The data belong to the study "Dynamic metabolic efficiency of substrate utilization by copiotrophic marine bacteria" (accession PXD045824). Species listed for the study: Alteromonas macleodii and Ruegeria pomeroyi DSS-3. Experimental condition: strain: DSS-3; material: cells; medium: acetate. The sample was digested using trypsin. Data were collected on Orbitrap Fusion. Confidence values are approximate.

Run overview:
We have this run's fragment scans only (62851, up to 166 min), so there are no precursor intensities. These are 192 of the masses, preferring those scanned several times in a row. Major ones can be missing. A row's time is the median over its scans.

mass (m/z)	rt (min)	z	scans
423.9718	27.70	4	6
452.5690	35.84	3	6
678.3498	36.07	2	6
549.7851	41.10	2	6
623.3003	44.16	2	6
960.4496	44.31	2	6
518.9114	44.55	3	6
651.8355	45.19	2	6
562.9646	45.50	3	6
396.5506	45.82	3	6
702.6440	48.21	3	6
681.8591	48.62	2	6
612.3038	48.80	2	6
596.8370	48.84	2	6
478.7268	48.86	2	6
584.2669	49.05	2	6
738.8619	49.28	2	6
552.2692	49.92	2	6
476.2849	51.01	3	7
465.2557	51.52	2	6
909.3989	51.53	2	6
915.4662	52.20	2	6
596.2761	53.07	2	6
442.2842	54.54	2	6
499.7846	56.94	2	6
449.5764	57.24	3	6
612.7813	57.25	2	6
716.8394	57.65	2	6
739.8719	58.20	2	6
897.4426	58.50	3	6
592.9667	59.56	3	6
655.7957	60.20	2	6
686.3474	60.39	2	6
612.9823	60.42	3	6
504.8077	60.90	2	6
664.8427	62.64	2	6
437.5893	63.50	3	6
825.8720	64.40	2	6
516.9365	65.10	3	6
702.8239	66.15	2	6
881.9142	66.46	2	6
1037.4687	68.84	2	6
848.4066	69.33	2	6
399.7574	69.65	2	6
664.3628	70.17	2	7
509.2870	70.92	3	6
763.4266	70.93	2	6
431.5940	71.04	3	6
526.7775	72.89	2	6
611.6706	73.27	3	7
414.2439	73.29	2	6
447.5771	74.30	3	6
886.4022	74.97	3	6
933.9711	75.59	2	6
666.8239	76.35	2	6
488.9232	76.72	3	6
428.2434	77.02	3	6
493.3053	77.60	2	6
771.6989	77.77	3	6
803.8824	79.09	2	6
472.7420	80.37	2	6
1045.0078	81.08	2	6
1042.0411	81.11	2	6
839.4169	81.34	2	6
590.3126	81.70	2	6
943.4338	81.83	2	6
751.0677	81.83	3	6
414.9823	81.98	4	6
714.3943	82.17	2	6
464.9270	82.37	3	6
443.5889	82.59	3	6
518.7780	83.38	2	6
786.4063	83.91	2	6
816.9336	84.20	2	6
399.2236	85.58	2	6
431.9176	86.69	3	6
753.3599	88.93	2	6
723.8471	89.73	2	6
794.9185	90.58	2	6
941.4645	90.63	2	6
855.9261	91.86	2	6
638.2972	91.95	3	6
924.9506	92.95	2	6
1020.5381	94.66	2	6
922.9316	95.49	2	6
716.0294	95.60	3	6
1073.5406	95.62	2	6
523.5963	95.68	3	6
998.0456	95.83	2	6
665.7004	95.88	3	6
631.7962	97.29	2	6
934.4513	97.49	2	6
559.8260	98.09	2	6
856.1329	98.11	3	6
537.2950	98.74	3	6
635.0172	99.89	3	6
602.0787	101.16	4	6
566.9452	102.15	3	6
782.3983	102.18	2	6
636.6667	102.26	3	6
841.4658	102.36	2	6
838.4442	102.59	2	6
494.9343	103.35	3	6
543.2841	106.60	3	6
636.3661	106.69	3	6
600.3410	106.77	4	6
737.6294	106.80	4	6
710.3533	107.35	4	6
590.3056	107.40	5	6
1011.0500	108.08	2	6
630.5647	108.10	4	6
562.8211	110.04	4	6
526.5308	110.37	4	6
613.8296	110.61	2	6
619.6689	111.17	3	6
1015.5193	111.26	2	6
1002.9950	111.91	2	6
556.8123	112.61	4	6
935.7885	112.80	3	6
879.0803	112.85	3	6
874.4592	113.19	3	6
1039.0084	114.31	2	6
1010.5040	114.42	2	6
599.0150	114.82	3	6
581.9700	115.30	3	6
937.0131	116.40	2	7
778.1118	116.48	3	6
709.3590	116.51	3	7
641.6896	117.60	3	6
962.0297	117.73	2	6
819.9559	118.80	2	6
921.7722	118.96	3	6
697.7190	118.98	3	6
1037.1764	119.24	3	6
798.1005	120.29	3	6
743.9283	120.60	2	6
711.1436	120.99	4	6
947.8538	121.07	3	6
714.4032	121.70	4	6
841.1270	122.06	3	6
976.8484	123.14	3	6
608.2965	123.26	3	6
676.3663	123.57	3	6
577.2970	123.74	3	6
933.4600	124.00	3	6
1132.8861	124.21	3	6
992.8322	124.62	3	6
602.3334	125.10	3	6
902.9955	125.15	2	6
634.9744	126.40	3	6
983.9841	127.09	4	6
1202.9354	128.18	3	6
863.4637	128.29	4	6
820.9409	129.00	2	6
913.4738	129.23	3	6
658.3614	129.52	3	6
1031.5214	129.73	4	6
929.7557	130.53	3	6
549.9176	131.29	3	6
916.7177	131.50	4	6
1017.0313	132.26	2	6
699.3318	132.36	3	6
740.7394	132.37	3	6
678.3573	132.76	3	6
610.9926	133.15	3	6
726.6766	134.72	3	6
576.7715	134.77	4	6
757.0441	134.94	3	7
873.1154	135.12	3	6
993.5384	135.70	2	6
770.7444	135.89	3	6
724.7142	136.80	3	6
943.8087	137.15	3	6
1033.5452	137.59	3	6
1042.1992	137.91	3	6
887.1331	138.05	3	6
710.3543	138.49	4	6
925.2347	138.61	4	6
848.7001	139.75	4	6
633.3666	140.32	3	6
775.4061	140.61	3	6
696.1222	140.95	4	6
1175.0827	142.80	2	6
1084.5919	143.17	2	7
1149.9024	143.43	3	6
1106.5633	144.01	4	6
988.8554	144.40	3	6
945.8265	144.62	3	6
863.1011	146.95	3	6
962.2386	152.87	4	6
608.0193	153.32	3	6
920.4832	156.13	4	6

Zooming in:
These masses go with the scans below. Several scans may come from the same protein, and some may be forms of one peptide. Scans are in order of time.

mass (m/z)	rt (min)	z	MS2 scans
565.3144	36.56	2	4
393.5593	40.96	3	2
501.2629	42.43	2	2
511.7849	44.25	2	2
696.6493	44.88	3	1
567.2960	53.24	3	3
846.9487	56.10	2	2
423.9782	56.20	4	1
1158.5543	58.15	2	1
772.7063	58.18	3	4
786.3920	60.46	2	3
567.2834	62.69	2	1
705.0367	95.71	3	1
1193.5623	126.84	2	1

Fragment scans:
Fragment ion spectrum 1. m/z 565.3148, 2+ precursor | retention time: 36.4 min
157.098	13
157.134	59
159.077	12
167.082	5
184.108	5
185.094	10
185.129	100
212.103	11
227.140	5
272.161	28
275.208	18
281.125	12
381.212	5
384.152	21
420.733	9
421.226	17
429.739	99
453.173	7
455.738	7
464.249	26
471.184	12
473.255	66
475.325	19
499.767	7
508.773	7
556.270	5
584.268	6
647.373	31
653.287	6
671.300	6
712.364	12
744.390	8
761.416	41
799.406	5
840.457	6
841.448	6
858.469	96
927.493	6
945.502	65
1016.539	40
Best match: IASPNGDSIKK
Chance of being right: 0.99
Peak assignments:
275.208  y2
475.325  y4
647.373  y6
761.416  y7
381.212  y7++
858.469  y8
429.739  y8++
945.502  y9
473.255  y9++
1016.539  y10
508.773  y10++
185.129  b2
272.161  b3
744.390  y7-NH3
840.457  y8-H2O
841.448  y8-NH3
420.733  y8-H2O++
421.226  y8-NH3++
927.493  y9-H2O
464.249  y9-H2O++
499.767  y10-H2O++
157.134  a2
157.098  int(SP-CO)
159.077  int(AS)
167.082  int(SP-H2O)
184.108  int(PN-CO)
185.094  int(SP)
212.103  int(PN)
384.152  int(PNGD)
471.184  int(PNGDS)
584.268  int(PNGDSI)

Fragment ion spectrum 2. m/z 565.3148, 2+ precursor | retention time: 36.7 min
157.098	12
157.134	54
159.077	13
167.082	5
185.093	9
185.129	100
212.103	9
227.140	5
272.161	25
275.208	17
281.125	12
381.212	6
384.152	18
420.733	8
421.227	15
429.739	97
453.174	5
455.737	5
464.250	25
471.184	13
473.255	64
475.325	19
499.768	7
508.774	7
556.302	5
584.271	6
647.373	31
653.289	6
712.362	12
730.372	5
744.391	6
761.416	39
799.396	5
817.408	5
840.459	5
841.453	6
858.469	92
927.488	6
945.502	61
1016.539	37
Same precursor as scan 1 and at about the same time. Recurring here: scan 1's y7, y7++, y8, y8++, y9, y9++, y10 and y10++.
Best match: IASPNGDSIKK
Chance of being right: 0.99
Peak assignments:
275.208  y2
475.325  y4
647.373  y6
761.416  y7
381.212  y7++
858.469  y8
429.739  y8++
945.502  y9
473.255  y9++
1016.539  y10
508.774  y10++
185.129  b2
272.161  b3
744.391  y7-NH3
840.459  y8-H2O
420.733  y8-H2O++
421.227  y8-NH3++
927.488  y9-H2O
464.250  y9-H2O++
499.768  y10-H2O++
157.134  a2
157.098  int(SP-CO)
159.077  int(AS)
167.082  int(SP-H2O)
185.093  int(SP)
212.103  int(PN)
384.152  int(PNGD)
471.184  int(PNGDS)
584.271  int(PNGDSI)

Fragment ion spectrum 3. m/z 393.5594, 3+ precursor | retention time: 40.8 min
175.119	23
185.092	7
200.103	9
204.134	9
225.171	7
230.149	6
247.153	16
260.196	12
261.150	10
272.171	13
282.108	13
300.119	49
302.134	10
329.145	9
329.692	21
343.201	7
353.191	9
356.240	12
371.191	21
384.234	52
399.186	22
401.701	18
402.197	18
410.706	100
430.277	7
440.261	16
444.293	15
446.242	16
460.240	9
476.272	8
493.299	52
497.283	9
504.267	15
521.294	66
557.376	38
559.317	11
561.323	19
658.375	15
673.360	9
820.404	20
Best match: RLNHPSDVLK
Chance of being right: 0.99
Peak assignments:
260.196  y2
561.323  y5
658.375  y6
329.692  y6++
384.234  b3
521.294  b4
261.150  b4++
353.191  b6++
820.404  b7
410.706  b7++
460.240  b8++
446.242  y8-H2O++
504.267  b4-NH3
401.701  b7-H2O++
402.197  b7-NH3++
356.240  a3
493.299  a4
185.092  int(PS)
282.108  int(PSD-H2O)
300.119  int(PSD)
302.134  int(SDV)
399.186  int(PSDV)

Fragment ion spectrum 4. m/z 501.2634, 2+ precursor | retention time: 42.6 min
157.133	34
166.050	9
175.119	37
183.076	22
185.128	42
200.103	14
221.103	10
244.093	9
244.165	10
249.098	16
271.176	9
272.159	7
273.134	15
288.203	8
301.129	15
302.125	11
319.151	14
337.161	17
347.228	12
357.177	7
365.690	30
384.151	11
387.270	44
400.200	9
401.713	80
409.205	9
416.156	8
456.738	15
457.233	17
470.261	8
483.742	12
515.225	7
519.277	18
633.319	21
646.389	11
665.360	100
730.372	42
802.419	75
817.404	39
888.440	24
Compared with scan 1, this peptide measures about 128.10 Da lighter. Shared peaks include scan 1's b2 and b3. Moved by the same mass, divided by the ion's charge: that scan's y4 to 347.228 (y3 here), y6 to 519.277 (y5 here), y7 to 633.319 (y6 here), y8 to 730.372 (y7 here), y8++ to 365.690 (y7++ here).
Best match: IASPNGDSIK
Chance of being right: 0.90
Peak assignments:
347.228  y3
519.277  y5
633.319  y6
730.372  y7
365.690  y7++
817.404  y8
409.205  y8++
888.440  y9
185.128  b2
272.159  b3
357.177  y7-NH3++
400.200  y8-H2O++
157.133  a2
244.165  a3
384.151  int(PNGD)

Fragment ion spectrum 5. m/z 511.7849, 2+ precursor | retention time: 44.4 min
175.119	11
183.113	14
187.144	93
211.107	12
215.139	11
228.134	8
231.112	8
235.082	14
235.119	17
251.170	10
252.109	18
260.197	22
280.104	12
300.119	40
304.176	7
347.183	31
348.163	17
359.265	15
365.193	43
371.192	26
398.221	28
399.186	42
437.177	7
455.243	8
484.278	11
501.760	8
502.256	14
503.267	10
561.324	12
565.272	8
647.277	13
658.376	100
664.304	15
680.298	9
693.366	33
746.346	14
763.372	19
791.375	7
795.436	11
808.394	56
Compared with scan 3, this peptide measures about 156.10 Da lighter. Recurring here: scan 3's y2, y5 and y6. Shifted by that mass: that scan's b3 to 228.134 (b2 here), b4 to 365.193 (b3 here), b7 to 664.304 (b6 here).
Best match: LNHPSDVLK
Chance of being right: 0.99
Peak assignments:
260.197  y2
359.265  y3
561.324  y5
658.376  y6
795.436  y7
398.221  y7++
455.243  y8++
228.134  b2
365.193  b3
664.304  b6
763.372  b7
211.107  b2-NH3
347.183  b3-H2O
348.163  b3-NH3
647.277  b6-NH3
746.346  b7-NH3
503.267  precursor-NH3++
235.119  int(HP)
252.109  int(NH)
300.119  int(PSD)
399.186  int(PSDV)
437.177  int(HPSD)

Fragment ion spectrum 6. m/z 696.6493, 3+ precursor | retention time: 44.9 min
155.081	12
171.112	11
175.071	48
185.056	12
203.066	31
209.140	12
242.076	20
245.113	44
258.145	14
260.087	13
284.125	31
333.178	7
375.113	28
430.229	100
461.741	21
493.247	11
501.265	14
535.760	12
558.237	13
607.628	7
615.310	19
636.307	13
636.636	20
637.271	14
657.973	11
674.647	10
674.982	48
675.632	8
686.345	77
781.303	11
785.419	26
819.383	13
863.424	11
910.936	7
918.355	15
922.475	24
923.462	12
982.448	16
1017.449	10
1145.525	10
Best match: unassigned

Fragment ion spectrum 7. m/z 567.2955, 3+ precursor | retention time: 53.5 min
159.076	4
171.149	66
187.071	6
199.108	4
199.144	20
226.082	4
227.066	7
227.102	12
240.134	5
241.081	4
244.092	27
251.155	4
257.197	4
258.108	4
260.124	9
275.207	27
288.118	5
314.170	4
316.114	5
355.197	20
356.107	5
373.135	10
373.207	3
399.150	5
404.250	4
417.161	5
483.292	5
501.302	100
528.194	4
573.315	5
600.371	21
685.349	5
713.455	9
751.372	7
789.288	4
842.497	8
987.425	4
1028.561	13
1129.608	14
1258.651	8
Best match: VVDQETGEEIVPEKK
Chance of being right: 0.99
Peak assignments:
275.207  y2
404.250  y3
501.302  y4
251.155  y4++
600.371  y5
713.455  y6
842.497  y7
1028.561  y9
1129.608  y10
1258.651  y11
751.372  y13++
199.144  b2
314.170  b3
987.425  b9
257.197  y2-H2O
483.292  y4-H2O
685.349  y12-NH3++
171.149  a2
159.076  int(TG)
187.071  int(GE)
199.108  int(PE-CO)
227.102  int(PE)
244.092  int(DQ)
258.108  int(QE)
288.118  int(ETG)
316.114  int(GEE)
355.197  int(PEK)
373.135  int(DQE)
417.161  int(ETGE)

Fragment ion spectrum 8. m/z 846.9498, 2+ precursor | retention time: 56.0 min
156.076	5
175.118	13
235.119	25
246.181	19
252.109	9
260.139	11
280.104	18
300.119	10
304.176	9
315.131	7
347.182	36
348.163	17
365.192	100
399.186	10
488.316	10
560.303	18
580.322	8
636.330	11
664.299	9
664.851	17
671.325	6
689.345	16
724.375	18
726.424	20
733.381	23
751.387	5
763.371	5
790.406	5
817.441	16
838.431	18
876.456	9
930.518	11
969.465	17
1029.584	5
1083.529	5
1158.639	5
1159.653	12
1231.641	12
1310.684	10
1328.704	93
Against scan 5, this peptide measures about 670.33 Da heavier. Recurring here: that scan's b3, b6 and b7. Moved by the same mass, divided by the ion's charge: scan 5's y2 to 930.518 (y8 here), y3 to 1029.584 (y9 here), y5 to 1231.641 (y11 here), y6 to 1328.704 (y12 here), y7++ to 733.381 (y13++ here).
Best match: LNHPSDVLKEGQEVK
Chance of being right: 0.99
Peak assignments:
246.181  y2
560.303  y5
689.345  y6
817.441  y7
930.518  y8
1029.584  y9
1231.641  y11
1328.704  y12
664.851  y12++
733.381  y13++
790.406  y14++
365.192  b3
664.299  b6
763.371  b7
876.456  b8
1310.684  y12-H2O
347.182  b3-H2O
348.163  b3-NH3
838.431  precursor-NH3++
235.119  int(HP)
252.109  int(NH)
300.119  int(PSD)
315.131  int(EGQ)
399.186  int(PSDV)

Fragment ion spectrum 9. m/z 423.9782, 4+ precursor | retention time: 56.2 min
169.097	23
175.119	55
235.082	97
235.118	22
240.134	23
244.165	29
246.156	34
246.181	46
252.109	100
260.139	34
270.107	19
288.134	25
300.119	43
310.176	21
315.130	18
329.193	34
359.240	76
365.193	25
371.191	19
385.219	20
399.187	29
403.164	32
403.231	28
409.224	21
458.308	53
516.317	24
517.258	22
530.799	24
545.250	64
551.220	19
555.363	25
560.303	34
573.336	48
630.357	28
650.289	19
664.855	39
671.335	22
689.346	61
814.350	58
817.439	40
The same neutral mass as scan 8, at another charge and at about the same time. Shared peaks include scan 8's b3, y2, y5, y6, y7 and y12++.
Best match: LNHPSDVLKEGQEVK
Chance of being right: 0.90
Peak assignments:
246.181  y2
560.303  y5
689.346  y6
817.439  y7
409.224  y7++
664.855  y12++
365.193  b3
671.335  y6-H2O
Probable co-eluting peptide: LRDC[Carbamidomethyl]PGDVLAR, 3+, precursor 424.56. Ions: y1 175.119, y2 246.156, y3 359.240, b3 385.219, y4 458.308, b4 545.250, y5 573.336, y6 630.357, b7 814.350

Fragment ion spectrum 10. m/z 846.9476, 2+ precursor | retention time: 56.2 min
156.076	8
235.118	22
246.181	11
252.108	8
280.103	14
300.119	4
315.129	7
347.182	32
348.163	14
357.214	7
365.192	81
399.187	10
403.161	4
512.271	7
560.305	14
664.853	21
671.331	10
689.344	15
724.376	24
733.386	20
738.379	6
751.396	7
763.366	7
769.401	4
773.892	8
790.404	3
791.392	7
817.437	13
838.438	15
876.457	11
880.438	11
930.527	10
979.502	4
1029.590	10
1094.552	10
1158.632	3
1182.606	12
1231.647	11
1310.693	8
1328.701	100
The same neutral mass as scan 9, at another charge and at about the same time. Recurring here: scan 9's b3, y2, y5, y6, y7 and y12++.
Best match: LNHPSDVLKEGQEVK
Chance of being right: 0.99
Peak assignments:
246.181  y2
560.305  y5
689.344  y6
817.437  y7
930.527  y8
1029.590  y9
1231.647  y11
1328.701  y12
664.853  y12++
733.386  y13++
790.404  y14++
365.192  b3
763.366  b7
876.457  b8
773.892  b14++
357.214  y3-H2O
671.331  y6-H2O
1310.693  y12-H2O
347.182  b3-H2O
348.163  b3-NH3
838.438  precursor-NH3++
235.118  int(HP)
252.108  int(NH)
300.119  int(PSD)
315.129  int(EGQ)
399.187  int(PSDV)
512.271  int(PSDVL)

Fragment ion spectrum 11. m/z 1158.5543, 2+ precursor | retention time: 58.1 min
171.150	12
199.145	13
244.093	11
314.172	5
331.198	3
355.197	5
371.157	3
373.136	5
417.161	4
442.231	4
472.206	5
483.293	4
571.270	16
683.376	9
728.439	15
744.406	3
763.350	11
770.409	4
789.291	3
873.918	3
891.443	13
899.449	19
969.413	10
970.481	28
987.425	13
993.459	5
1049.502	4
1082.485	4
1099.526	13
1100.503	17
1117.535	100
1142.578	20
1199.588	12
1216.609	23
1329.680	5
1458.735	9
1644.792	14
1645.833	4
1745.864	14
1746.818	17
Compared with scan 7, this peptide measures about 616.23 Da heavier. Recurring here: scan 7's b2, b3 and b9. Moved by the same mass: scan 7's y2 to 891.443 (y8 here), y4 to 1117.535 (y10 here), y5 to 1216.609 (y11 here), y6 to 1329.680 (y12 here), y7 to 1458.735 (y13 here).
Best match: VVDQETGEEIVPEKKEASEAE
Chance of being right: 0.99
Peak assignments:
763.350  y7
891.443  y8
1117.535  y10
1216.609  y11
1329.680  y12
1458.735  y13
1644.792  y15
1745.864  y16
199.145  b2
314.172  b3
442.231  b4
571.270  b5
987.425  b9
1100.503  b10
1199.588  b11
1049.502  b19++
417.161  y4-H2O
1099.526  y10-H2O
993.459  y18-NH3++
969.413  b9-H2O
1082.485  b10-H2O
171.150  a2
244.093  int(DQ)
355.197  int(PEK)
373.136  int(DQE)
472.206  int(VDQE)
483.293  int(PEKK)
683.376  int(PEKKEA)

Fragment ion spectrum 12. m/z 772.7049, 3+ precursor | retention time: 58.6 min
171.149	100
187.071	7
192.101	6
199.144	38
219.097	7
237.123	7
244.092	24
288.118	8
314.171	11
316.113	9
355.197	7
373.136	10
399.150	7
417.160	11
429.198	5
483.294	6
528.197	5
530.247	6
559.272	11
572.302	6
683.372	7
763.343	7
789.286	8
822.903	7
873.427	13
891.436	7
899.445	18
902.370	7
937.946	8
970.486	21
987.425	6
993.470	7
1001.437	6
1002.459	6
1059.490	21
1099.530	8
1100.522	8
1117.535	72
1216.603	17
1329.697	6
The same neutral mass as scan 11, in a different charge state and at about the same time. Shared peaks include that scan's b2, b3, b9, y7, y8, y10, y11 and y12.
Best match: VVDQETGEEIVPEKKEASEAE
Chance of being right: 0.99
Peak assignments:
219.097  y2
763.343  y7
891.436  y8
1117.535  y10
559.272  y10++
1216.603  y11
1329.697  y12
822.903  y15++
873.427  y16++
937.946  y17++
1059.490  y19++
199.144  b2
314.171  b3
987.425  b9
417.160  y4-H2O
1099.530  y10-H2O
993.470  y18-NH3++
171.149  a2
187.071  int(GE)
244.092  int(DQ)
288.118  int(ETG)
316.113  int(GEE)
355.197  int(PEK)
373.136  int(DQE)
429.198  int(GEEI)
483.294  int(PEKK)
683.372  int(PEKKEA)

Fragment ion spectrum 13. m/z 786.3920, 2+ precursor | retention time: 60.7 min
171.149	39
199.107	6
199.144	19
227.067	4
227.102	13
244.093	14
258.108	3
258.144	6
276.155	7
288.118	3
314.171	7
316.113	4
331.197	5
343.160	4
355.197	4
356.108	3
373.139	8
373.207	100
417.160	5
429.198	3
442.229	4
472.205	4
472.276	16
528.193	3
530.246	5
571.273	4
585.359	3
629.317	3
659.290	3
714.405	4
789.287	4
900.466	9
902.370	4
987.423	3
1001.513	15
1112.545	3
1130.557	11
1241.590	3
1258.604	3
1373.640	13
Compared with scan 7, this peptide measures about 128.10 Da lighter. Recurring here: scan 7's b2, b3 and b9. Shifted by that mass: that scan's y3 to 276.155 (y2 here), y4 to 373.207 (y3 here), y5 to 472.276 (y4 here), y6 to 585.359 (y5 here), y7 to 714.405 (y6 here).
Best match: VVDQETGEEIVPEK
Chance of being right: 0.99
Peak assignments:
276.155  y2
373.207  y3
472.276  y4
585.359  y5
714.405  y6
900.466  y8
1001.513  y9
1130.557  y10
1258.604  y11
1373.640  y12
199.144  b2
314.171  b3
442.229  b4
571.273  b5
987.423  b9
258.144  y2-H2O
355.197  y3-H2O
1112.545  y10-H2O
1241.590  y11-NH3
171.149  a2
199.107  int(PE-CO)
227.102  int(PE)
244.093  int(DQ)
258.108  int(QE)
288.118  int(ETG)
316.113  int(GEE)
343.160  int(VDQ)
417.160  int(ETGE)
429.198  int(GEEI)
472.205  int(VDQE)

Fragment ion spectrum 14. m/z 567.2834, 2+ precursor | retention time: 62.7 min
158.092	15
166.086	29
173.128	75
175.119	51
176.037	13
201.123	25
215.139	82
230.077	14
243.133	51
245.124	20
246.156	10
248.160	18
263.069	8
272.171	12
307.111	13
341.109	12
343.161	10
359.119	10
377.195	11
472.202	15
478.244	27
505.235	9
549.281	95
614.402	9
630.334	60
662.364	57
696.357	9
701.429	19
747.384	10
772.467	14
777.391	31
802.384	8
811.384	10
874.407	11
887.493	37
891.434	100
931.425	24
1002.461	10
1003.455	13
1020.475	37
Best match: IENDIATMAR
Chance of being right: 0.99
Peak assignments:
175.119  y1
246.156  y2
377.195  y3
478.244  y4
549.281  y5
662.364  y6
777.391  y7
891.434  y8
1020.475  y9
243.133  b2
472.202  b4
158.092  y1-NH3
874.407  y8-NH3
1002.461  y9-H2O
1003.455  y9-NH3
215.139  a2
230.077  int(ND)
341.109  int(END-H2O)
343.161  int(NDI)
359.119  int(END)

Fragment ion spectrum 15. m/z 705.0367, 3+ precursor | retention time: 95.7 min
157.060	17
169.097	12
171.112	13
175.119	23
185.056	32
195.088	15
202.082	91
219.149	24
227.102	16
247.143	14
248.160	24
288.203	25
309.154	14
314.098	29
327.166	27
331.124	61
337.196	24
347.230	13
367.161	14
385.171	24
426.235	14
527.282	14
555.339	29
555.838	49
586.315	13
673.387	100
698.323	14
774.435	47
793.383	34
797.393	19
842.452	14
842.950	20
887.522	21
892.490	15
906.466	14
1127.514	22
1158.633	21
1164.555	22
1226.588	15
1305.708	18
Best match: SNEVALGHFGDVLTPTQVTK
Chance of being right: 0.99
Peak assignments:
248.160  y2
347.230  y3
673.387  y6
337.196  y6++
774.435  y7
887.522  y8
1158.633  y11
1305.708  y12
842.452  y16++
202.082  b2
331.124  b3
1127.514  b11
1226.588  b12
185.056  b2-NH3
314.098  b3-NH3
171.112  int(VA)
195.088  int(GH)
309.154  int(PTQ-H2O)
327.166  int(PTQ)
426.235  int(PTQV)
527.282  int(PTQVT)
842.950  y16++ isotope

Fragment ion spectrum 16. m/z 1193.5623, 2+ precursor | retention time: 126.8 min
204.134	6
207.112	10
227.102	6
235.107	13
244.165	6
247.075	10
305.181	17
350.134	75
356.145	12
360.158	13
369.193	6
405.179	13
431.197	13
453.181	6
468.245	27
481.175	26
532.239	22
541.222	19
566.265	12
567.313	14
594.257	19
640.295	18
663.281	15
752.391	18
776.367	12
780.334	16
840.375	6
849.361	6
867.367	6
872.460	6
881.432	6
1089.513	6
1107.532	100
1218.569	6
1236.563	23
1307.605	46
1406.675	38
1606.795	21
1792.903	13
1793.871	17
Best match: AYDMIWSIVAEPEEGQVYTGK
Chance of being right: 0.99
Peak assignments:
204.134  y2
305.181  y3
468.245  y4
567.313  y5
752.391  y7
881.432  y8
1107.532  y10
1236.563  y11
1307.605  y12
1406.675  y13
1606.795  y15
235.107  b2
350.134  b3
481.175  b4
594.257  b5
780.334  b6
867.367  b7
1089.513  y10-H2O
1218.569  y11-H2O
849.361  b7-H2O
207.112  a2
453.181  a4
566.265  a5
227.102  int(EP)
247.075  int(DM)
356.145  int(EPE)
360.158  int(DMI)
541.222  int(PEEGQ)
640.295  int(PEEGQV)

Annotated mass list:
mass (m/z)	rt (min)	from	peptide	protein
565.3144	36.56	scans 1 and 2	IASPNGDSIKK	pnp
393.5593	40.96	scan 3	RLNHPSDVLK	pnp
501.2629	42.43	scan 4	IASPNGDSIK	pnp
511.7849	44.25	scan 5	LNHPSDVLK	pnp
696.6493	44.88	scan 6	unassigned	-
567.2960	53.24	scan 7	VVDQETGEEIVPEKK	pnp
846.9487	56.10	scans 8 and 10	LNHPSDVLKEGQEVK	pnp
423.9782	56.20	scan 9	LNHPSDVLKEGQEVK	pnp
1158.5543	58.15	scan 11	VVDQETGEEIVPEKKEASEAE	pnp
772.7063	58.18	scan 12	VVDQETGEEIVPEKKEASEAE	pnp
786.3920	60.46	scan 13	VVDQETGEEIVPEK	pnp
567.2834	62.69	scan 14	IENDIATMAR	Bordetella uptake gene family protein (Q5LVD3)
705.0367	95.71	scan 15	SNEVALGHFGDVLTPTQVTK	Bordetella uptake gene family protein (Q5LVD3)
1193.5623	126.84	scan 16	AYDMIWSIVAEPEEGQVYTGK	pnp

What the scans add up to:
- Scans 1, 2, 3, 4, 5, 7, 8, 9, 10, 11, 12, 13 and 16: 9 peptides of Polyribonucleotide nucleotidyltransferase (pnp, Q5LN23). These scans cover residues 600-631, 661-676 and 694-714 of its 714 residues.
- Scans 14 and 15: 2 peptides of Bordetella uptake gene family protein (SPO0769, Q5LVD3). These scans cover residues 181-200 and 331-340 of its 346 residues.